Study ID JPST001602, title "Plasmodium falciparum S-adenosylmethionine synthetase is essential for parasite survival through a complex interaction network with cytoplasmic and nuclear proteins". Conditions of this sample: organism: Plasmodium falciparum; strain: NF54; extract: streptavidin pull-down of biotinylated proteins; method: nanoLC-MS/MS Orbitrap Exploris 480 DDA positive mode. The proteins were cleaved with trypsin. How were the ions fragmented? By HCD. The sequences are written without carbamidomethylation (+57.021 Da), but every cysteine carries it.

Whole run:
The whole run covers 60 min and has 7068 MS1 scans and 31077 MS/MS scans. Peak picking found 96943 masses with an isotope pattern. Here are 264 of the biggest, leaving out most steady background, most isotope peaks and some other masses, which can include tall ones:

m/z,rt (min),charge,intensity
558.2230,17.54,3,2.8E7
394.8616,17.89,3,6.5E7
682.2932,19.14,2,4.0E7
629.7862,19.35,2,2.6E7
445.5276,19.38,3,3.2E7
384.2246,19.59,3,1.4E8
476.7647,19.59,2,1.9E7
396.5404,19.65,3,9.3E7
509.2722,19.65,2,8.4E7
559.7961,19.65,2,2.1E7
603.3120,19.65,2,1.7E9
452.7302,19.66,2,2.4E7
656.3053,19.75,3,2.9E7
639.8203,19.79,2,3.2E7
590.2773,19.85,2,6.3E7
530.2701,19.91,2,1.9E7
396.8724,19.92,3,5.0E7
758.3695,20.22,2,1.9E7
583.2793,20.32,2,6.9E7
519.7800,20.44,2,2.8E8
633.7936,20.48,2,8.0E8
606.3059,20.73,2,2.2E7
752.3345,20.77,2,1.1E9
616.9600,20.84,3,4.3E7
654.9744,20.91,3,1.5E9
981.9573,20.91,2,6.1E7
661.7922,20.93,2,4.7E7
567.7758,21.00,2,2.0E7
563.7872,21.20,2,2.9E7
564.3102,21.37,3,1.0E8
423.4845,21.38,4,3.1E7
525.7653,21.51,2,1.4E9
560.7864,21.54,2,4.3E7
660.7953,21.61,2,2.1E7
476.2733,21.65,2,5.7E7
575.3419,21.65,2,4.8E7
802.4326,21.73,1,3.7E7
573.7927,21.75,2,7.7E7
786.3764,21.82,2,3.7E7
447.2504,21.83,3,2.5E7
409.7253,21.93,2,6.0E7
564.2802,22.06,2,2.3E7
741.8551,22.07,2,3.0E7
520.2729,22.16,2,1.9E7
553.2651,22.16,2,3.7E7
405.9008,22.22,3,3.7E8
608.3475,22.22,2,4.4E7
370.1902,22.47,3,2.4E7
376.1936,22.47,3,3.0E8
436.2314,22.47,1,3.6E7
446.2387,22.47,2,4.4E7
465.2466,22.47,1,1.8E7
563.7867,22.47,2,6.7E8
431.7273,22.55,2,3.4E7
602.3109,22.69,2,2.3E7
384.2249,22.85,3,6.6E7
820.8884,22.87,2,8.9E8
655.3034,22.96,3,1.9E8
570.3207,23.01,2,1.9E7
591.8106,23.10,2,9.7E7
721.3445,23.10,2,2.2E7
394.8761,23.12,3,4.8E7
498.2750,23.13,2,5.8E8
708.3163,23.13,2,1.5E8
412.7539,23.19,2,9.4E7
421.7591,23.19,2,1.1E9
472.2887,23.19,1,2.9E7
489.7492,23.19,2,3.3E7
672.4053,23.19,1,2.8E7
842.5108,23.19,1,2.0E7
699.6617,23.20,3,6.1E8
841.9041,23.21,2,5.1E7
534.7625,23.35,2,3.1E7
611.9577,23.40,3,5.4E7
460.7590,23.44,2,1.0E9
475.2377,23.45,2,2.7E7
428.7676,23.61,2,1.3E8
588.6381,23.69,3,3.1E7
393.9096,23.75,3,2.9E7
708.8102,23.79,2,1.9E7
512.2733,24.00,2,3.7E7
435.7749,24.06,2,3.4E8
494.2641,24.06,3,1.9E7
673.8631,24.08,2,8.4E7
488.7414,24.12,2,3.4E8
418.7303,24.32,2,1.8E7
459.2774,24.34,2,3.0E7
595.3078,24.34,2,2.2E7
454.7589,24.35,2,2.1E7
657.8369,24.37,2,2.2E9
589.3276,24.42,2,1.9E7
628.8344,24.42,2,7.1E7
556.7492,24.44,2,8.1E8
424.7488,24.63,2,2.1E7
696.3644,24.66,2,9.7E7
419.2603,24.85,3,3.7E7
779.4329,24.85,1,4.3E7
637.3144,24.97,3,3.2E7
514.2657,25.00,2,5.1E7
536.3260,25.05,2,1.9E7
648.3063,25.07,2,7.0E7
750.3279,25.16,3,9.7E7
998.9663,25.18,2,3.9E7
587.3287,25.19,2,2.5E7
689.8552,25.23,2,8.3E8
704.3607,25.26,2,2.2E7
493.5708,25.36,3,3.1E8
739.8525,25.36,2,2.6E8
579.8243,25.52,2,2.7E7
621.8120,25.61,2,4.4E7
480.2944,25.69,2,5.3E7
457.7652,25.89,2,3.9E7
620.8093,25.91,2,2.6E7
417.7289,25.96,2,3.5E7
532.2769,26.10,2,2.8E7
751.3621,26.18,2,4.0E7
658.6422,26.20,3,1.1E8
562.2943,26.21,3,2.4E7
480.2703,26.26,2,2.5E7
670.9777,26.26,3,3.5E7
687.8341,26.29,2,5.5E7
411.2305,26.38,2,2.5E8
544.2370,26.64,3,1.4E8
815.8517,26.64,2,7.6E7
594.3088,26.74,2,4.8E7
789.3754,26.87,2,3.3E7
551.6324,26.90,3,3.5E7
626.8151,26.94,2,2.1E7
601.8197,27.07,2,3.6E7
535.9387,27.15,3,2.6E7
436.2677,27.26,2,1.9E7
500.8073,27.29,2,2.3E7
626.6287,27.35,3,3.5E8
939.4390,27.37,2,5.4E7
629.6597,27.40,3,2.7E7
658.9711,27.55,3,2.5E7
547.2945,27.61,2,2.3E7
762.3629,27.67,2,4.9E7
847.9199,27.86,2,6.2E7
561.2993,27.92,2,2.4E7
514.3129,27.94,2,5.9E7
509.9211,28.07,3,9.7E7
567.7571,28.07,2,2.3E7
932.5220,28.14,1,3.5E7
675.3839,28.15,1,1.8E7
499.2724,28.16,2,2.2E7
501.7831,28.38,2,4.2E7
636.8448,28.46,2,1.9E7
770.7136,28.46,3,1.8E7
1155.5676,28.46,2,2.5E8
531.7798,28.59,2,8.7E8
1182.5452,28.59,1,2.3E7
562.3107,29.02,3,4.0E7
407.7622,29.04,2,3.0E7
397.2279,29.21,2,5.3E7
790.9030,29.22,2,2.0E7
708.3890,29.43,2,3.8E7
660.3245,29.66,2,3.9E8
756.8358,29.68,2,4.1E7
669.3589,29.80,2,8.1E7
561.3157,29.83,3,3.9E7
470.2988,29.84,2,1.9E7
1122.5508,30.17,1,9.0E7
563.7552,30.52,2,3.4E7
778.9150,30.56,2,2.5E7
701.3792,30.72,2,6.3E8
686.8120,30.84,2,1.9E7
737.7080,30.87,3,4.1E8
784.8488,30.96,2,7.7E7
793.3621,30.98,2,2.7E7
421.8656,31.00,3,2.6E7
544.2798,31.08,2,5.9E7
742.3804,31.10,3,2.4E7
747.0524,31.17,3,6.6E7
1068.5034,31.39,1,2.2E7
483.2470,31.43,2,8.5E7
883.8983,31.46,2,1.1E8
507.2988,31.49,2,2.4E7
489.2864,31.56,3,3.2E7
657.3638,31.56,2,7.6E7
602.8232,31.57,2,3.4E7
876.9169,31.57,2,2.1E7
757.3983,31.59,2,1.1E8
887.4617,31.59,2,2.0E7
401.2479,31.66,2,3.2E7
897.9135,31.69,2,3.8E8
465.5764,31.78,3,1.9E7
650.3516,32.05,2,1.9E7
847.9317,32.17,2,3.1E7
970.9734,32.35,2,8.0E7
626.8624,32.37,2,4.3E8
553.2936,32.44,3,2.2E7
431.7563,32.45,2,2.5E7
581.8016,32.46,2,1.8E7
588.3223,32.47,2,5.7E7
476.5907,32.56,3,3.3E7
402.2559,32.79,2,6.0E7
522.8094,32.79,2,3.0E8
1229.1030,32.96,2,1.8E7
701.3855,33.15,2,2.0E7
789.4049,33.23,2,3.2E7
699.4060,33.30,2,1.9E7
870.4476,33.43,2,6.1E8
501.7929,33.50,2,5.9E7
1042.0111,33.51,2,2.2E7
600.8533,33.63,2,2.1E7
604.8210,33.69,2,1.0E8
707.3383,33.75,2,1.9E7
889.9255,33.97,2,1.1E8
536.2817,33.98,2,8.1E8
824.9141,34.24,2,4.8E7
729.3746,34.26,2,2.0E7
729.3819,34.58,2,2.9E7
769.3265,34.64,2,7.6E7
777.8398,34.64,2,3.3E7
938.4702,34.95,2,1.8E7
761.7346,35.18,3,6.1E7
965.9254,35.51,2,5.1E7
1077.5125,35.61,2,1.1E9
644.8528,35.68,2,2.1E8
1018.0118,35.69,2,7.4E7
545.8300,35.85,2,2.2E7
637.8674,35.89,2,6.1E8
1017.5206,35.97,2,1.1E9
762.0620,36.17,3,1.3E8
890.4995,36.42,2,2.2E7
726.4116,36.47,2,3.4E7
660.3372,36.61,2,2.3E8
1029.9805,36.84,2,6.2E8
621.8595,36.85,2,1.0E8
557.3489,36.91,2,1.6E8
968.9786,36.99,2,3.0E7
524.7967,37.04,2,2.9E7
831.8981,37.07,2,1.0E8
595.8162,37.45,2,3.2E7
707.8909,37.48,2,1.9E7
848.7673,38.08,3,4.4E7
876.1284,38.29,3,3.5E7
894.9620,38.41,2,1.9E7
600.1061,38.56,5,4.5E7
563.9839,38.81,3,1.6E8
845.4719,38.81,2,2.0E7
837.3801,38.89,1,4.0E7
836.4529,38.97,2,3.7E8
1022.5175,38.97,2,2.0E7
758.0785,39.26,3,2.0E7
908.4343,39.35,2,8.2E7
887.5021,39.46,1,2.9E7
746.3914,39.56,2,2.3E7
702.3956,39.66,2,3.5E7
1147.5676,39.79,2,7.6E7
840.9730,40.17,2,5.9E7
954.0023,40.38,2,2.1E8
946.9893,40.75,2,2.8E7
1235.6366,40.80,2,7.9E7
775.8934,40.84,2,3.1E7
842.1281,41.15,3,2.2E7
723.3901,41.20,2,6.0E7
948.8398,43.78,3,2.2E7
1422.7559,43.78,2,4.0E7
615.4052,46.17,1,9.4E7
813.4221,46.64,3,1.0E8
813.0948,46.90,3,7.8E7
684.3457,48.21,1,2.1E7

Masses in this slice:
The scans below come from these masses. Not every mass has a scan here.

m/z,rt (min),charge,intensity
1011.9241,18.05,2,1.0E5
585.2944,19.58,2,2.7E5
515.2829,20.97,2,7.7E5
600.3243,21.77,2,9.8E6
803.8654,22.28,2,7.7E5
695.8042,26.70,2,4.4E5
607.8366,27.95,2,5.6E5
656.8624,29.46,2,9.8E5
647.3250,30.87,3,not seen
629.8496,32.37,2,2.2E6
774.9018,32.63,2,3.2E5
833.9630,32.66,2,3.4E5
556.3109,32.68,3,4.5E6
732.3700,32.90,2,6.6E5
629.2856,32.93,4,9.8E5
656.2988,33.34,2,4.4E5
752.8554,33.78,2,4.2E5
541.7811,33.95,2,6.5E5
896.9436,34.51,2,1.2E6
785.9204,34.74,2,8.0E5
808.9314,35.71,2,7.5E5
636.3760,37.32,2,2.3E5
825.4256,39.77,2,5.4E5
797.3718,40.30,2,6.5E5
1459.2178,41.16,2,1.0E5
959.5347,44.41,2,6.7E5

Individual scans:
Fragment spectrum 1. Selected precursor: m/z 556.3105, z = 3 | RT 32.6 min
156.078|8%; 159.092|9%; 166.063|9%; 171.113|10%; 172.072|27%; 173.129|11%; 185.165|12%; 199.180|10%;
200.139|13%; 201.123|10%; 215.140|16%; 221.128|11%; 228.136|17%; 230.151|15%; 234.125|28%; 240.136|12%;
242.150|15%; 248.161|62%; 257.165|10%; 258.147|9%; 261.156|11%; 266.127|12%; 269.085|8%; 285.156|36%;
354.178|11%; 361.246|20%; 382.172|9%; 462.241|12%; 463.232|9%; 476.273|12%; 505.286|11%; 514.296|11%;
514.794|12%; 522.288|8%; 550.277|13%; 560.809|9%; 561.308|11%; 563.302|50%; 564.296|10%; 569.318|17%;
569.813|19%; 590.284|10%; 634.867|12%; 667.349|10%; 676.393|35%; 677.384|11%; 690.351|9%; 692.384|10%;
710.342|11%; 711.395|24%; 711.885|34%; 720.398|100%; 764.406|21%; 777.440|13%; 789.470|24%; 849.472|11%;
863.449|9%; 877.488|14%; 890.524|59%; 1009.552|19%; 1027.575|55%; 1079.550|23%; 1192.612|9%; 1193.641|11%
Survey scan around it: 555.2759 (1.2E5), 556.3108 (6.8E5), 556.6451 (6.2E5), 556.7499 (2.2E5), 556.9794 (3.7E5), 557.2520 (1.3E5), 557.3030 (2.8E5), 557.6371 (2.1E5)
Interpreted peaks: 248.161 = y2, 361.246 = y3, 476.273 = y4, 563.302 = y5, 676.393 = y6, 789.470 = y7, 890.524 = y8, 1027.575 = y9, 514.296 = y9(2+), 634.867 = y11(2+), 720.398 = y13(2+), 228.136 = b3, 285.156 = b4, 230.151 = y2-H2O, 505.286 = y9-H2O(2+), 569.318 = y10-H2O(2+), 569.813 = y10-NH3(2+), 711.395 = y13-H2O(2+), 711.885 = y13-NH3(2+), 382.172 = b5-NH3, 200.139 = a3, 171.113 = GI internal, 172.072 = GN internal, 173.129 = IS-CO internal, 201.123 = IS internal, 215.140 = TL internal, 242.150 = IQ internal, 266.127 = QH internal, 514.794 = y9(2+) iso1
Sequence: GGIGNIQHTLISDITK (prob. 99%)

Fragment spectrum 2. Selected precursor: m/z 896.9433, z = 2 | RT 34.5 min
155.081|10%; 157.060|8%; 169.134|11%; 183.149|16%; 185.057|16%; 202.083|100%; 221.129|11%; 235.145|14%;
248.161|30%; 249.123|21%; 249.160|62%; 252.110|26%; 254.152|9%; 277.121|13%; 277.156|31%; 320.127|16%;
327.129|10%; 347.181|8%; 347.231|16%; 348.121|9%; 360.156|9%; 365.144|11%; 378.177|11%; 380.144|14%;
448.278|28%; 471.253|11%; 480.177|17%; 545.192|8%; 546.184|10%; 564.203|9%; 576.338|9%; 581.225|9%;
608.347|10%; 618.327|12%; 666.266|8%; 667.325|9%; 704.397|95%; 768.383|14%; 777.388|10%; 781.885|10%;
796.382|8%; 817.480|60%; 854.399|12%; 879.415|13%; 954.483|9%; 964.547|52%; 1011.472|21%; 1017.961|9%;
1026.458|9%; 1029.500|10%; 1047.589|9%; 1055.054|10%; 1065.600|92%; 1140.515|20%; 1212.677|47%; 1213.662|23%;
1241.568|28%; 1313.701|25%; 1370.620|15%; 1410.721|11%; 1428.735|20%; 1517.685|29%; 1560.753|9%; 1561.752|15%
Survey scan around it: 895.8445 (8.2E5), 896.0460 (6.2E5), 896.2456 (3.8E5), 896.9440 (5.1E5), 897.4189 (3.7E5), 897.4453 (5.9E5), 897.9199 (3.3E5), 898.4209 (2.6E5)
Interpreted peaks: 248.161 = y2, 347.231 = y3, 448.278 = y4, 576.338 = y5, 704.397 = y7, 817.480 = y8, 964.547 = y9, 1065.600 = y10, 1212.677 = y11, 1313.701 = y12, 1428.735 = y13, 202.083 = b2, 365.144 = b3, 480.177 = b4, 581.225 = b5, 1047.589 = y10-H2O, 1410.721 = y13-H2O, 185.057 = b2-NH3, 348.121 = b3-NH3, 564.203 = b5-NH3, 221.129 = TF-CO internal, 249.123 = TF internal, 380.144 = YDT internal
Sequence: SNYDTFTFLGAQTVTK (prob. 99%)

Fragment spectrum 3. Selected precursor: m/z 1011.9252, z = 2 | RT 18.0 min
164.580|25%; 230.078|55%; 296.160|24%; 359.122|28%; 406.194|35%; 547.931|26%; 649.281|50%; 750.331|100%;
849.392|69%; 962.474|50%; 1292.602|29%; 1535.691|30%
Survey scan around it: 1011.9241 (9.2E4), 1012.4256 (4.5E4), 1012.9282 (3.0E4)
Interpreted peaks: 406.194 = y4, 649.281 = y6, 750.331 = y7, 849.392 = y8, 962.474 = y9, 1292.602 = y12, 1535.691 = y14, 230.078 = b2, 359.122 = b3
Sequence: NDEENEDSQLVTNEGSDK (prob. 99%)

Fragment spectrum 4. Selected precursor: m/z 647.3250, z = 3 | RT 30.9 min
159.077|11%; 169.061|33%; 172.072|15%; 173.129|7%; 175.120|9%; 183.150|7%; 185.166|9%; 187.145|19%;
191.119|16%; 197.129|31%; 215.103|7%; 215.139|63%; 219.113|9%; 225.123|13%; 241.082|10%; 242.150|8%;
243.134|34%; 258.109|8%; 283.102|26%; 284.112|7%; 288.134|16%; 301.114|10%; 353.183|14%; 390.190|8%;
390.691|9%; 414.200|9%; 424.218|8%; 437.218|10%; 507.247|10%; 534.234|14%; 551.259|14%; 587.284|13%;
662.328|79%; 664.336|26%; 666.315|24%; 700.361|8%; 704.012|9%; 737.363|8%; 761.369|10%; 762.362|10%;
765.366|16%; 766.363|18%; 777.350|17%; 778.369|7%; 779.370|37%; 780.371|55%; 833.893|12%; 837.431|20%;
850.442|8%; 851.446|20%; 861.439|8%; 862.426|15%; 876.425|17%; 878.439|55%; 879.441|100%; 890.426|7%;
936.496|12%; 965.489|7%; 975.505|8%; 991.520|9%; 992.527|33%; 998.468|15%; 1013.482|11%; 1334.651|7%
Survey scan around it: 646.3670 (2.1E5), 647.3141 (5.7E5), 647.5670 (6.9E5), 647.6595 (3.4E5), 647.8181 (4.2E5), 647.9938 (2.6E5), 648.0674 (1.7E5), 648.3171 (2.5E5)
Interpreted peaks: 424.218 = y3, 587.284 = y4, 700.361 = y5, 837.431 = y6, 936.496 = y7, 664.336 = y10(2+), 243.134 = b2, 225.123 = b2-H2O, 353.183 = b3-H2O, 215.139 = a2
Sequence: ELQELNNYVHIYNYK (prob. 99%)

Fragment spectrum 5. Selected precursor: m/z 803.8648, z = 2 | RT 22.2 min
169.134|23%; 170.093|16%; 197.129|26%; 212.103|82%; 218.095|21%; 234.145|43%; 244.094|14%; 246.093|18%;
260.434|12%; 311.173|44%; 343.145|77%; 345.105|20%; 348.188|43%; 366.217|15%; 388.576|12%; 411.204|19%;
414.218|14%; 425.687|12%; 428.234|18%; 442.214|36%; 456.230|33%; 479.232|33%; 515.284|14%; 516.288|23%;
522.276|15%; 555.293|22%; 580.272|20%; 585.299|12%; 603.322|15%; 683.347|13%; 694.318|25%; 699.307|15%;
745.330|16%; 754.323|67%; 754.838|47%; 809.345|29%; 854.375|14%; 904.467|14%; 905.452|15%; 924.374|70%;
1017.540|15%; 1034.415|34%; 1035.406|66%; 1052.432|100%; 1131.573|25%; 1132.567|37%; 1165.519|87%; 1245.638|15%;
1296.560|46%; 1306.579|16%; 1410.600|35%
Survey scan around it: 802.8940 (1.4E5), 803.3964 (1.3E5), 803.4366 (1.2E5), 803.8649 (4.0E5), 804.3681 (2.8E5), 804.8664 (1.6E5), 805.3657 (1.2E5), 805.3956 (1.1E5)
Interpreted peaks: 234.145 = y2, 348.188 = y3, 479.232 = y4, 580.272 = y5, 694.318 = y6, 809.345 = y7, 924.374 = y8, 1052.432 = y9, 1165.519 = y10, 1296.560 = y11, 1410.600 = y12, 754.323 = y13(2+), 197.129 = b2, 311.173 = b3, 442.214 = b4, 555.293 = b5, 683.347 = b6, 1034.415 = y9-H2O, 1035.406 = y9-NH3, 745.330 = y13-H2O(2+), 169.134 = a2, 414.218 = a4, 212.103 = PN internal, 218.095 = NM-CO internal, 244.094 = QD internal, 246.093 = NM internal, 343.145 = PNM internal, 345.105 = DDN internal, 456.230 = PNMI internal
Sequence: VPNMIQDDNTMNSK (prob. 99%)

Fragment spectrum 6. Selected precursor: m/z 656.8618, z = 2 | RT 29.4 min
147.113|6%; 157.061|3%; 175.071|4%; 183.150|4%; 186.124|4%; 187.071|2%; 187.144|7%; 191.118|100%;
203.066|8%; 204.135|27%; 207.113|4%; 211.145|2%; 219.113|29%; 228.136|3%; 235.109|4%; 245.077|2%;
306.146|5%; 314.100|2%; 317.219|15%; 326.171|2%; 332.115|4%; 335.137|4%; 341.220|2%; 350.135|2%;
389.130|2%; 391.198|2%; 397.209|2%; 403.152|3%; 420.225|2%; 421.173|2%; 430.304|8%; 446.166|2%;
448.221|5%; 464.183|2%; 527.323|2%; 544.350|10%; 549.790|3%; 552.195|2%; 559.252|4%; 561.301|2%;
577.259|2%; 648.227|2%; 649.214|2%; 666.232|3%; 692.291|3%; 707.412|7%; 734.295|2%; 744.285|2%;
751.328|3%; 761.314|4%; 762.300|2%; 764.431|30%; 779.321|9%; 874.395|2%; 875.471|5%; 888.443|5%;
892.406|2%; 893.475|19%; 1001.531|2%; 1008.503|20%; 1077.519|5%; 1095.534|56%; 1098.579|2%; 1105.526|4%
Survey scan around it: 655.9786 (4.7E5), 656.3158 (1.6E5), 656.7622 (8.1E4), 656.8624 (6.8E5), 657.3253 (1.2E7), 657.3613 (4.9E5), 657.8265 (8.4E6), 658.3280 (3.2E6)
Interpreted peaks: 147.113 = y1, 888.443 = y8, 1001.531 = y9, 1098.579 = y10, 549.790 = y10(2+), 187.144 = a2
Sequence: TIPLDAVDINNK (prob. 90%)
Another precursor seems to contribute: AFSDEGYNLLGK/2 at m/z 657.33, with 204.135 = y2, 219.113 = b2, 306.146 = b3, 317.219 = y3, 421.173 = b4, 430.304 = y4, 544.350 = y5, 707.412 = y6, 764.431 = y7, 893.475 = y8, 1008.503 = y9, 1095.534 = y10

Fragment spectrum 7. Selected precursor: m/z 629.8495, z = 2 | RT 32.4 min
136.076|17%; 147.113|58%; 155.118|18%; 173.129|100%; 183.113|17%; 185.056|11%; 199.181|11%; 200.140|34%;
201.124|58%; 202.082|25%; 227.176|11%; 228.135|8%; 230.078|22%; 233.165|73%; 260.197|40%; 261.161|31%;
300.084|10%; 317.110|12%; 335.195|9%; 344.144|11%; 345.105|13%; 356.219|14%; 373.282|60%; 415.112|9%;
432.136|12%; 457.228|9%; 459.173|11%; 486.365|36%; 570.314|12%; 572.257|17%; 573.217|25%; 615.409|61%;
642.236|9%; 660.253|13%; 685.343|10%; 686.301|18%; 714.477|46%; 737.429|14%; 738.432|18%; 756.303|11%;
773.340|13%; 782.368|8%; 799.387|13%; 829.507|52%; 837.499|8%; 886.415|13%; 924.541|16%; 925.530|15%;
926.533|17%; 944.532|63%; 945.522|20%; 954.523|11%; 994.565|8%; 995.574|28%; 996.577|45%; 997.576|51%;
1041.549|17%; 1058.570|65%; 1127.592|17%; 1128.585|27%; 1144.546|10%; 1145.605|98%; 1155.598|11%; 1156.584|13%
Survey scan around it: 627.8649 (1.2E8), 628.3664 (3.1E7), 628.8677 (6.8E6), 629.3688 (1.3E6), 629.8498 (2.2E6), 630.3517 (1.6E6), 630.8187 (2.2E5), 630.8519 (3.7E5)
Interpreted peaks: 147.113 = y1, 260.197 = y2, 373.282 = y3, 486.365 = y4, 615.409 = y5, 714.477 = y6, 829.507 = y7, 944.532 = y8, 1058.570 = y9, 1145.605 = y10, 201.124 = b2, 886.415 = b8, 1041.549 = y9-NH3, 1127.592 = y10-H2O, 1128.585 = y10-NH3, 183.113 = b2-H2O, 756.303 = b7-NH3, 173.129 = a2, 199.181 = IL-CO internal, 202.082 = SN internal, 227.176 = IL internal, 230.078 = ND internal, 317.110 = SND internal, 344.144 = DVE internal, 345.105 = NDD internal, 356.219 = EIL internal, 432.136 = SNDD internal, 457.228 = DVEI internal, 459.173 = DDVE internal
Sequence: LSNDDVEILLK (prob. 99%)

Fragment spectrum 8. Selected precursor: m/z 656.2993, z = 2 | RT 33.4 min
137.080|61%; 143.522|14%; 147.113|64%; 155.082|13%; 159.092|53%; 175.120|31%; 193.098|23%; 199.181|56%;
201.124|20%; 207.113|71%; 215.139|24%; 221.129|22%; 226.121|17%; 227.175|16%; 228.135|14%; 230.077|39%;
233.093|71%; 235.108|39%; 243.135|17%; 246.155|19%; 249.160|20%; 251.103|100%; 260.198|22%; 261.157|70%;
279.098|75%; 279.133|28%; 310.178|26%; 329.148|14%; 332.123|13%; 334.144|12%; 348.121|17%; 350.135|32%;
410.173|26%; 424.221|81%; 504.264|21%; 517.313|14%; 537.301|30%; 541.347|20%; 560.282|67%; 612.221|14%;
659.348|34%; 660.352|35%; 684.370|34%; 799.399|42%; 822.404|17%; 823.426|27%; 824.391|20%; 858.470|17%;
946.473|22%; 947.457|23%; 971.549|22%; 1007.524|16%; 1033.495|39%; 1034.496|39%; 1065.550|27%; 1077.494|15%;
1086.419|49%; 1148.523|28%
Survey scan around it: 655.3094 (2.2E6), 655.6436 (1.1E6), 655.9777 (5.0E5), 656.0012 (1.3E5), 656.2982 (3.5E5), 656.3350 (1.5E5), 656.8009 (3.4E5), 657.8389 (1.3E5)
Interpreted peaks: 147.113 = y1, 261.157 = y2, 424.221 = y3, 537.301 = y4, 684.370 = y5, 799.399 = y6, 946.473 = y7, 1033.495 = y8, 1148.523 = y9, 279.098 = b2, 348.121 = b3-H2O, 251.103 = a2, 332.123 = DSF-H2O internal, 350.135 = DSF internal, 410.173 = FDF internal, 1034.496 = y8 iso1
Sequence: YDSFDFLYNK (prob. 99%)

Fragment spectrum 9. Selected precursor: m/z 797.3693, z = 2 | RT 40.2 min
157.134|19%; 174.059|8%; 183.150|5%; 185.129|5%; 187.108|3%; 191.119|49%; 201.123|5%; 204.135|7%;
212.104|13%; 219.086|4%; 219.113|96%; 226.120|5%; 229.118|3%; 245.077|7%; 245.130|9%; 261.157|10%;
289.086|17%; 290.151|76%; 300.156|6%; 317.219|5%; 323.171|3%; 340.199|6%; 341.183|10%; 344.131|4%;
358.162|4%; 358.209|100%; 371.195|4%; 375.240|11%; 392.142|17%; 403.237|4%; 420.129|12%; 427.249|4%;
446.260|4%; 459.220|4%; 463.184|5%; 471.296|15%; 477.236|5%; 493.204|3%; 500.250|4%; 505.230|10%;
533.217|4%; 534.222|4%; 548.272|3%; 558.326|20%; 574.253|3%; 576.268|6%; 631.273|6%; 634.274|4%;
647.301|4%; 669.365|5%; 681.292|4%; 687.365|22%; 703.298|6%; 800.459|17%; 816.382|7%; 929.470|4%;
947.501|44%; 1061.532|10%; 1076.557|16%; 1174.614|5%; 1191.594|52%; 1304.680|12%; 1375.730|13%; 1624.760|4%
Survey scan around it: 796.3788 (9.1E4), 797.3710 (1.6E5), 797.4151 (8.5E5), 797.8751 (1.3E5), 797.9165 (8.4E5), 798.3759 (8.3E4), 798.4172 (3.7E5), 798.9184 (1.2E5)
Interpreted peaks: 204.135 = y2, 317.219 = y3, 446.260 = y4, 1061.532 = y9, 1174.614 = y10, 174.059 = b1, 289.086 = b2, 420.129 = b3, 533.217 = b4, 187.108 = y2-NH3, 929.470 = y8-H2O
Sequence: [Acetyl]-MDMLNPQFEEIGK (prob. 90%)

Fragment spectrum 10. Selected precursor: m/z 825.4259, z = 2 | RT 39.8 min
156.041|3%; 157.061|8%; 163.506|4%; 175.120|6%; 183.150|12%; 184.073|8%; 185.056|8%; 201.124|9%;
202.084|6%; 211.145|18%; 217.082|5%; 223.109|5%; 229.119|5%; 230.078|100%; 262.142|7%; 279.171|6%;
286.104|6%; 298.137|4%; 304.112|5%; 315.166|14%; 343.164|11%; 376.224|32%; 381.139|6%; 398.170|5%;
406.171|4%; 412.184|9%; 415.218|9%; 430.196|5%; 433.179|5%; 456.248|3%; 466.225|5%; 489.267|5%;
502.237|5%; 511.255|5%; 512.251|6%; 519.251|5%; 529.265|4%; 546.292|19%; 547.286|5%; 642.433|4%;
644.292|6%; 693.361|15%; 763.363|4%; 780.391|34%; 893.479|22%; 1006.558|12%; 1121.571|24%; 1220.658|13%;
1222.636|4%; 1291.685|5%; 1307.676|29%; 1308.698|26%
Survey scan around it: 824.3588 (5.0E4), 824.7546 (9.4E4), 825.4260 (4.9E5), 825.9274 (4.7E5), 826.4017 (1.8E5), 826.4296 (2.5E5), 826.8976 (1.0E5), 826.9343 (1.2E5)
Interpreted peaks: 262.142 = y2, 489.267 = y4, 546.292 = y5, 693.361 = y6, 780.391 = y7, 893.479 = y8, 1006.558 = y9, 1220.658 = y11, 1307.676 = y12, 230.078 = b2, 343.164 = b3, 430.196 = b4, 529.265 = b5, 644.292 = b6, 763.363 = y7-NH3, 412.184 = b4-H2O, 511.255 = b5-H2O, 202.084 = a2, 315.166 = a3, 201.124 = IS internal, 229.119 = DI internal, 406.171 = SFGN internal, 415.218 = ISVD internal
Sequence: N[Deamidated]NISVDIISFGNIDK (prob. 65%); else NN[Deamidated]ISVDIISFGNIDK (prob. 35%)
Too few site-determining ions to place the modification firmly.

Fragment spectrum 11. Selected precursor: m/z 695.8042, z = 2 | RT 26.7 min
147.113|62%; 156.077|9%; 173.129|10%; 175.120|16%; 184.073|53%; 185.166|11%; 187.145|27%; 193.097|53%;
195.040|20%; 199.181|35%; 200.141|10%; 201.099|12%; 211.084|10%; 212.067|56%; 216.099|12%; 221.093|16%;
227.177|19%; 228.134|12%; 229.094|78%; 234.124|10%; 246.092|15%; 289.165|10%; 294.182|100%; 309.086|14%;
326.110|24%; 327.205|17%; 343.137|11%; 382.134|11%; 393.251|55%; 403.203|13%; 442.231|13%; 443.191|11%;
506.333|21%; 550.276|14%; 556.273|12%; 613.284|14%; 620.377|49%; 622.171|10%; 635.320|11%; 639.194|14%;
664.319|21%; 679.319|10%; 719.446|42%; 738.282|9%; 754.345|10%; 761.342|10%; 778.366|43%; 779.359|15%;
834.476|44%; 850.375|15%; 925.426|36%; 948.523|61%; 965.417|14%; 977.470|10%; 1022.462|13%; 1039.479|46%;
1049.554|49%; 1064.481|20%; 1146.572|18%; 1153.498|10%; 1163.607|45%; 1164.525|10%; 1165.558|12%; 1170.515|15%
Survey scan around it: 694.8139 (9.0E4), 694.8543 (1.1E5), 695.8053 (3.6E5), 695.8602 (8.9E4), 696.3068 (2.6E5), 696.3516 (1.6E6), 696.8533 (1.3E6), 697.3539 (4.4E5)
Interpreted peaks: 175.120 = y1, 289.165 = y2, 403.203 = y3, 550.276 = y4, 664.319 = y5, 778.366 = y6, 925.426 = y7, 1039.479 = y8, 1170.515 = y9, 221.093 = b2, 761.342 = y6-NH3, 1022.462 = y8-NH3, 1153.498 = y9-NH3, 193.097 = a2
Sequence: GYMNFNNFNNR (prob. 99%)
Another precursor seems to contribute: NNNTNDVNIVFK/2 at m/z 696.35, with 147.113 = y1, 229.094 = b2, 294.182 = y2, 343.137 = b3, 393.251 = y3, 506.333 = y4, 620.377 = y5, 719.446 = y6, 834.476 = y7, 948.523 = y8, 1163.607 = y10

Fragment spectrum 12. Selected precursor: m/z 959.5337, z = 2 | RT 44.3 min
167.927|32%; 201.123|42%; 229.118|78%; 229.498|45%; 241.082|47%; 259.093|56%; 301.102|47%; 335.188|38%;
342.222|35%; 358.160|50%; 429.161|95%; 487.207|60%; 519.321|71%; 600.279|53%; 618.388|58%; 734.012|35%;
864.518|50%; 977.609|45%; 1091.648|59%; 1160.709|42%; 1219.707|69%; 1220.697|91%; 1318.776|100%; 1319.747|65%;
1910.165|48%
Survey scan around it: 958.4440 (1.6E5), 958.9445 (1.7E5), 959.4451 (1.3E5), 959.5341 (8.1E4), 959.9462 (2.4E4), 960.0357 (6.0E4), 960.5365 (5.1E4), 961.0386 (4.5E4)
Interpreted peaks: 335.188 = y3, 519.321 = y5, 618.388 = y6, 864.518 = y8, 977.609 = y9, 1091.648 = y10, 1219.707 = y11, 1318.776 = y12, 229.118 = b2, 358.160 = b3, 487.207 = b4, 600.279 = b5, 201.123 = a2, 241.082 = EE-H2O internal, 259.093 = EE internal
Sequence: VEEELVQNIFVVAITSK (prob. 99%)

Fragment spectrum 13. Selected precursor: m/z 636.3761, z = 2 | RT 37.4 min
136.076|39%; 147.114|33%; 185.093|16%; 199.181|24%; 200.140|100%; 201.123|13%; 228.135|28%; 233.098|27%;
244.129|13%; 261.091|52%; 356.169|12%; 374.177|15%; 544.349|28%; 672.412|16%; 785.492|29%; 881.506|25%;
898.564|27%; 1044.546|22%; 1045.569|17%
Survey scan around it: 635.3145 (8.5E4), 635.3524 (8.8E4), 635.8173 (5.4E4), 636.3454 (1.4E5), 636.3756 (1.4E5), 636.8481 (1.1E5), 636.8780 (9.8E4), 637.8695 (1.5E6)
Interpreted peaks: 147.114 = y1, 544.349 = y5, 672.412 = y6, 785.492 = y7, 898.564 = y8, 261.091 = b2, 374.177 = b3, 244.129 = y2-NH3, 356.169 = b3-H2O, 233.098 = a2, 200.140 = IN-CO internal, 228.135 = IN internal
Sequence: EMIILQGIINK (prob. 99%)

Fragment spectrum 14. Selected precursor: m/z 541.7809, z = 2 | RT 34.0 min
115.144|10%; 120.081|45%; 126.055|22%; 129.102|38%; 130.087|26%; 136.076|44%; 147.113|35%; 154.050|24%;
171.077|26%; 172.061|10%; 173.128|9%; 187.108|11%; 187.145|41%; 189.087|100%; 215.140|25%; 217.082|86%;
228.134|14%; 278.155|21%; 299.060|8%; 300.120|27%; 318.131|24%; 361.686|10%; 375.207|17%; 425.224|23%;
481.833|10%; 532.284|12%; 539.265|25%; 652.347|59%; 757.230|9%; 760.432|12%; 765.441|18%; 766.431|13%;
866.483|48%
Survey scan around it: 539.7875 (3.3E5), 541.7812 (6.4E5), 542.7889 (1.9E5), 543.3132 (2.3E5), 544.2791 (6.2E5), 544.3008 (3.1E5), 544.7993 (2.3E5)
Interpreted peaks: 147.113 = y1, 278.155 = y2, 425.224 = y3, 539.265 = y4, 652.347 = y5, 765.441 = y6, 866.483 = y7, 217.082 = b2, 318.131 = b3, 129.102 = y1-H2O, 130.087 = y1-NH3, 300.120 = b3-H2O, 189.087 = a2, 187.145 = TI-CO internal, 215.140 = TI internal, 228.134 = LN internal, 375.207 = LNF internal, 120.081 = imm(F)
Sequence: SETILNFMK (prob. 99%)

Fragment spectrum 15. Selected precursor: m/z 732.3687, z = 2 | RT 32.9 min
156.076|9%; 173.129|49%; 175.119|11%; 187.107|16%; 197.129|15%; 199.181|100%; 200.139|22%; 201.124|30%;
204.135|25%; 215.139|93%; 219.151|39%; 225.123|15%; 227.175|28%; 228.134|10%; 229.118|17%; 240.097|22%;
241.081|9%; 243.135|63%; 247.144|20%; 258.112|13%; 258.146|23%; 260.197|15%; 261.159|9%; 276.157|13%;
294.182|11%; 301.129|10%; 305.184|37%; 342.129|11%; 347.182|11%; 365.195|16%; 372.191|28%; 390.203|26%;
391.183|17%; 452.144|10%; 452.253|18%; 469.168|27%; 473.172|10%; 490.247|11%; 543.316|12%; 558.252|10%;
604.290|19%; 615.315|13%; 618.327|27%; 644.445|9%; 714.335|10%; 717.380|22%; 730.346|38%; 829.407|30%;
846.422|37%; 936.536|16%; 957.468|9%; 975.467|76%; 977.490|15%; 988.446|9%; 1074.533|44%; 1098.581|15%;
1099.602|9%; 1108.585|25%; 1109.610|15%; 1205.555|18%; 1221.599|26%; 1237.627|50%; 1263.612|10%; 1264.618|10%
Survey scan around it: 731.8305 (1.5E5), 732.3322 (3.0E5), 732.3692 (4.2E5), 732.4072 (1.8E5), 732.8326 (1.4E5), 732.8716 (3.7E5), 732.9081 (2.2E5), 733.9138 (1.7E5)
Interpreted peaks: 276.157 = y2, 391.183 = y3, 490.247 = y4, 604.290 = y5, 717.380 = y6, 846.422 = y7, 975.467 = y8, 1074.533 = y9, 1221.599 = y10, 243.135 = b2, 390.203 = b3, 258.146 = y2-H2O, 225.123 = b2-H2O, 372.191 = b3-H2O, 215.139 = a2
Sequence: ELFVEELNVDEK (prob. 99%)
Another precursor seems to contribute: EQNDFVDYFTGK/2 at m/z 731.83, with 204.135 = y2, 305.184 = y3, 452.253 = y4, 615.315 = y5, 730.346 = y6, 829.407 = y7, 1205.555 = y10

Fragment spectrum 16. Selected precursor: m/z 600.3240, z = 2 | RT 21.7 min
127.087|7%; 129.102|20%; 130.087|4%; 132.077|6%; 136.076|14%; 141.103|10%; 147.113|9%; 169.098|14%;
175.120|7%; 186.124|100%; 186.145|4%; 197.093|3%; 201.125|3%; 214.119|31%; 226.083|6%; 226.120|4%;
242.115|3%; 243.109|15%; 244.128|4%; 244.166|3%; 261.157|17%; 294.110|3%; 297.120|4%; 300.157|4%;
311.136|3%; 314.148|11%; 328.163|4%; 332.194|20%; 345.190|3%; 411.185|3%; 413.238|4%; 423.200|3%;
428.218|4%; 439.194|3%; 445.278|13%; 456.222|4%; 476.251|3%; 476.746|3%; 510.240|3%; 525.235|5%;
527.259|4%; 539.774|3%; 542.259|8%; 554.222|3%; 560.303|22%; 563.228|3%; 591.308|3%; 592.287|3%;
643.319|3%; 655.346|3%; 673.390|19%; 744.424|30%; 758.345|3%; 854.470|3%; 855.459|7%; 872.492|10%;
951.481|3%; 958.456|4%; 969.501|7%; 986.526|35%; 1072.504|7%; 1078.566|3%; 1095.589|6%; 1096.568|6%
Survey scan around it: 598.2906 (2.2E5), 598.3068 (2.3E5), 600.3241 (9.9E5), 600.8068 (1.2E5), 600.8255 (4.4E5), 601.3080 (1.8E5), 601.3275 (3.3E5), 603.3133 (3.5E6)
Interpreted peaks: 147.113 = y1, 261.157 = y2, 332.194 = y3, 445.278 = y4, 560.303 = y5, 673.390 = y6, 744.424 = y7, 872.492 = y8, 986.526 = y9, 214.119 = b2, 328.163 = b3, 456.222 = b4, 527.259 = b5, 129.102 = y1-H2O, 130.087 = y1-NH3, 244.128 = y2-NH3, 854.470 = y8-H2O, 855.459 = y8-NH3, 969.501 = y9-NH3, 197.093 = b2-NH3, 311.136 = b3-NH3, 439.194 = b4-NH3, 186.124 = a2, 243.109 = NQ internal, 300.157 = AID internal, 314.148 = NQA internal, 413.238 = AIDI internal, 428.218 = QAID internal
Sequence: NVNQAIDIANK (prob. 99%)

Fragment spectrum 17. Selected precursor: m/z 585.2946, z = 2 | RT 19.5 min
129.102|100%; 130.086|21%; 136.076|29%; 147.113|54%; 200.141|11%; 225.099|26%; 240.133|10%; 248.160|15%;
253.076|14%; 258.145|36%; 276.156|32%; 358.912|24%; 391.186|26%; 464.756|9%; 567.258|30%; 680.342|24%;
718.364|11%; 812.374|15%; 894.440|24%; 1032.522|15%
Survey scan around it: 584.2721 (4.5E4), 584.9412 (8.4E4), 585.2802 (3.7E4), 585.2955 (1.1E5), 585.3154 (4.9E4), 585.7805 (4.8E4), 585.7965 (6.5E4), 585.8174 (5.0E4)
Interpreted peaks: 147.113 = y1, 276.156 = y2, 391.186 = y3, 718.364 = y6, 1032.522 = y9, 225.099 = b2, 567.258 = b5, 680.342 = b6, 894.440 = b8, 129.102 = y1-H2O, 130.086 = y1-NH3, 258.145 = y2-H2O
Sequence: HSNIDIVDEK (prob. 99%)

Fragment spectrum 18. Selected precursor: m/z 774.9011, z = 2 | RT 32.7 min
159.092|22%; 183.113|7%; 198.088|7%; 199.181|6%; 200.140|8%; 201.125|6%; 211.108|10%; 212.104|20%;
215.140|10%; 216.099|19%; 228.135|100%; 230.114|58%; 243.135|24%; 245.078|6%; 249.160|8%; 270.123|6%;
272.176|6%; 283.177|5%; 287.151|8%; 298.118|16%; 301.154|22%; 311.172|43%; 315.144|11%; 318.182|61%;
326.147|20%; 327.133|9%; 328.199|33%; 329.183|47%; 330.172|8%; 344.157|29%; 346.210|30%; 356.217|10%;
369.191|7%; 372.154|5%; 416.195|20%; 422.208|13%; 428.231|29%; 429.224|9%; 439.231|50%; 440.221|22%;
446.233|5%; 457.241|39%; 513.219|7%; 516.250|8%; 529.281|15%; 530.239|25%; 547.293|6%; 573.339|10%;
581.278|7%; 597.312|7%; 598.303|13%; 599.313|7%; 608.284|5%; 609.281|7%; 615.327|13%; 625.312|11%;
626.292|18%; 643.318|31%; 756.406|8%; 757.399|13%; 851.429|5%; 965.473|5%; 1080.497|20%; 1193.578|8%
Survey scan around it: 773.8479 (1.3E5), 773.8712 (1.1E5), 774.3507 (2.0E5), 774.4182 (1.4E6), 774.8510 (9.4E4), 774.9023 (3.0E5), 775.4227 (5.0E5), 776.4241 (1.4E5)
Interpreted peaks: 573.339 = y5, 851.429 = y7, 965.473 = y8, 1080.497 = y9, 1193.578 = y10, 243.135 = b2, 356.217 = b3, 215.140 = a2
Sequence: LELIDNYDTPLSR (prob. 90%)

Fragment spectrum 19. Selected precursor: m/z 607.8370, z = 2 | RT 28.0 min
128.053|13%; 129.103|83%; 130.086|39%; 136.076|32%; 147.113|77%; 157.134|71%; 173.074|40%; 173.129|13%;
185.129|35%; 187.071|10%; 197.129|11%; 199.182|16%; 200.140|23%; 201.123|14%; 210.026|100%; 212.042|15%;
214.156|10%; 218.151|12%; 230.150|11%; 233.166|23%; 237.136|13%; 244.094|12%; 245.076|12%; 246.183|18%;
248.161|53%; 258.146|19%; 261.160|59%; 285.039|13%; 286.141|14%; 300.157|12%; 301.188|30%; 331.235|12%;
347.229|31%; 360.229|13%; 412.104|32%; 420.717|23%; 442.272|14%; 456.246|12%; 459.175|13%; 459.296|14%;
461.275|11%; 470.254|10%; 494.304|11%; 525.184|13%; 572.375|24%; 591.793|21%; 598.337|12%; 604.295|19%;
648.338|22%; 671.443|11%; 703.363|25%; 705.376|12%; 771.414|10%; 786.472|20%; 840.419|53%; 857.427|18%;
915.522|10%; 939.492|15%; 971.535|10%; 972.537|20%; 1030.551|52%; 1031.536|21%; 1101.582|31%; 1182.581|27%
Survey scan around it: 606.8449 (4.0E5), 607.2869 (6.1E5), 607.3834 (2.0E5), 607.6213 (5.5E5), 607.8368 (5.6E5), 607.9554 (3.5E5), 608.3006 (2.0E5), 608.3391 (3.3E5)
Interpreted peaks: 147.113 = y1, 218.151 = y2, 331.235 = y3, 459.296 = y4, 572.375 = y5, 671.443 = y6, 786.472 = y7, 915.522 = y8, 1030.551 = y9, 1101.582 = y10, 185.129 = b2, 300.157 = b3, 129.103 = y1-H2O, 130.086 = y1-NH3, 200.140 = y2-H2O, 201.123 = y2-NH3, 442.272 = y4-NH3, 157.134 = a2, 456.246 = DVIQ internal, 459.175 = DEDV internal
Sequence: LADEDVIQIAK (prob. 99%)

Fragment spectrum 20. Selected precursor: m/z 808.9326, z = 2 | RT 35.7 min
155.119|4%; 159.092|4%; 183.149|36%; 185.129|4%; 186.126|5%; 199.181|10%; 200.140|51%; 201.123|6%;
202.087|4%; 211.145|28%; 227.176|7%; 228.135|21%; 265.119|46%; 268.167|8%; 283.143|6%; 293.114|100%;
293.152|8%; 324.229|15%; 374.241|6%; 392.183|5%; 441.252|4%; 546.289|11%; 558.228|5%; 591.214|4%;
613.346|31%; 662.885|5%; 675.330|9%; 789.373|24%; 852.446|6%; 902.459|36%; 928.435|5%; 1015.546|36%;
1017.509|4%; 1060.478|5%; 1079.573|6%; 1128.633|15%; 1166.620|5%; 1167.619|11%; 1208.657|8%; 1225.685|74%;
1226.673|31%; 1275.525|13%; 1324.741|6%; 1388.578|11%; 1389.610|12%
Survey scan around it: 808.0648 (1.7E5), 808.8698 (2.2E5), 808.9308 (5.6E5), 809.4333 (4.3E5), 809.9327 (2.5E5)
Interpreted peaks: 374.241 = y3, 546.289 = y5, 675.330 = y6, 789.373 = y7, 902.459 = y8, 1015.546 = y9, 1128.633 = y10, 1225.685 = y11, 613.346 = y11(2+), 1324.741 = y12, 662.885 = y12(2+), 293.114 = b2, 392.183 = b3, 1208.657 = y11-NH3, 265.119 = a2, 183.149 = PL-CO internal, 199.181 = LL-CO internal, 200.140 = LN-CO internal, 211.145 = PL internal, 227.176 = LL internal, 228.135 = LN internal, 324.229 = PLL internal
Sequence: YEVPLLLNEGDNIK (prob. 99%)

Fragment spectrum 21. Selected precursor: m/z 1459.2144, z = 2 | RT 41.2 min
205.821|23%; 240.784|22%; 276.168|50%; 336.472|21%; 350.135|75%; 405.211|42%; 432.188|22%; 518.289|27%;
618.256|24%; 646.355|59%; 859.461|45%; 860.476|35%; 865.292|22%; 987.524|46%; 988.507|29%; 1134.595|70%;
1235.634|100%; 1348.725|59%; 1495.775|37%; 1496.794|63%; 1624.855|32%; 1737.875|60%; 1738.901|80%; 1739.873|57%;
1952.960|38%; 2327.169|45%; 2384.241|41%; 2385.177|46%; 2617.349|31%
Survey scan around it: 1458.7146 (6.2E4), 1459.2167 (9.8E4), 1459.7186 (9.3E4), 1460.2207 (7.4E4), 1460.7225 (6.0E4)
Interpreted peaks: 276.168 = y2, 405.211 = y3, 518.289 = y4, 646.355 = y5, 859.461 = y7, 987.524 = y8, 1134.595 = y9, 1235.634 = y10, 1348.725 = y11, 1495.775 = y12, 1738.901 = y14, 1952.960 = y16, 2327.169 = y19, 350.135 = b3, 432.188 = GPYN internal
Sequence: AYDIAGPYNDVN[Deamidated]QFLTFQNVQIETR (prob. 30%); else AYDIAGPYNDVNQ[Deamidated]FLTFQNVQIETR (prob. 30%); else AYDIAGPYN[Deamidated]DVNQFLTFQNVQIETR (prob. 20%); else AYDIAGPYNDVNQFLTFQNVQIETR selected as M+1 (prob. 15%)

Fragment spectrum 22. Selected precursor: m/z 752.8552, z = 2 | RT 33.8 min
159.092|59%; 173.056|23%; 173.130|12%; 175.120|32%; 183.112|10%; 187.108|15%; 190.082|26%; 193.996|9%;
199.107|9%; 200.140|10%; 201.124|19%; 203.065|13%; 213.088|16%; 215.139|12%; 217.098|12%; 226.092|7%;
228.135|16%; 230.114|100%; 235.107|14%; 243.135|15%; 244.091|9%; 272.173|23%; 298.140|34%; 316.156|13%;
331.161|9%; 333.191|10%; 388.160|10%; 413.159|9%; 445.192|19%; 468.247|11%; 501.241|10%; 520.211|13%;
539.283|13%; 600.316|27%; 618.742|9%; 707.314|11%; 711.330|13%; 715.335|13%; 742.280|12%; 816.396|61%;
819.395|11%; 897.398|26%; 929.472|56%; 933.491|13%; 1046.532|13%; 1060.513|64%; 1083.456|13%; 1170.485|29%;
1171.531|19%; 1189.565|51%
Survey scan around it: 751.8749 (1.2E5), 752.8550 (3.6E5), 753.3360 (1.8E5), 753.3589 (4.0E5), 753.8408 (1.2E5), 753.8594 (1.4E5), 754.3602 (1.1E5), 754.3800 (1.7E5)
Interpreted peaks: 175.120 = y1, 501.241 = y3, 600.316 = y4, 715.335 = y5, 816.396 = y6, 929.472 = y7, 1060.513 = y8, 1189.565 = y9, 203.065 = b2, 316.156 = b3, 445.192 = b4, 1171.531 = y9-H2O, 298.140 = b3-H2O
Sequence: DSIEMITDVYYR (prob. 99%)

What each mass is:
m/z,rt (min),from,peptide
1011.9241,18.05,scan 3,NDEENEDSQLVTNEGSDK
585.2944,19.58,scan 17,HSNIDIVDEK
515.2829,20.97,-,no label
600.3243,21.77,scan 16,NVNQAIDIANK
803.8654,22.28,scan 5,VPNMIQDDNTMNSK
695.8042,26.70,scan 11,GYMNFNNFNNR
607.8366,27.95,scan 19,LADEDVIQIAK
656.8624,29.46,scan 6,TIPLDAVDINNK
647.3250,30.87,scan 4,ELQELNNYVHIYNYK
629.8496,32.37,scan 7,LSNDDVEILLK
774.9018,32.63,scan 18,LELIDNYDTPLSR
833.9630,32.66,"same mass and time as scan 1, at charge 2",GGIGNIQHTLISDITK
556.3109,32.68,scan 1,GGIGNIQHTLISDITK
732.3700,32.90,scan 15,ELFVEELNVDEK
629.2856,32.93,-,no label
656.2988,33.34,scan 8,YDSFDFLYNK
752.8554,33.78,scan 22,DSIEMITDVYYR
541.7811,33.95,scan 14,SETILNFMK
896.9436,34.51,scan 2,SNYDTFTFLGAQTVTK
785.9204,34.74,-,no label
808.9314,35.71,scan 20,YEVPLLLNEGDNIK
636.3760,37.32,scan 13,EMIILQGIINK
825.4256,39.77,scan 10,N[Deamidated]NISVDIISFGNIDK (site uncertain)
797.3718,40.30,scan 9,[Acetyl]-MDMLNPQFEEIGK
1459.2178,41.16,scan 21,AYDIAGPYNDVN[Deamidated]QFLTFQNVQIETR (modification uncertain)
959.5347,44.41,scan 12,VEEELVQNIFVVAITSK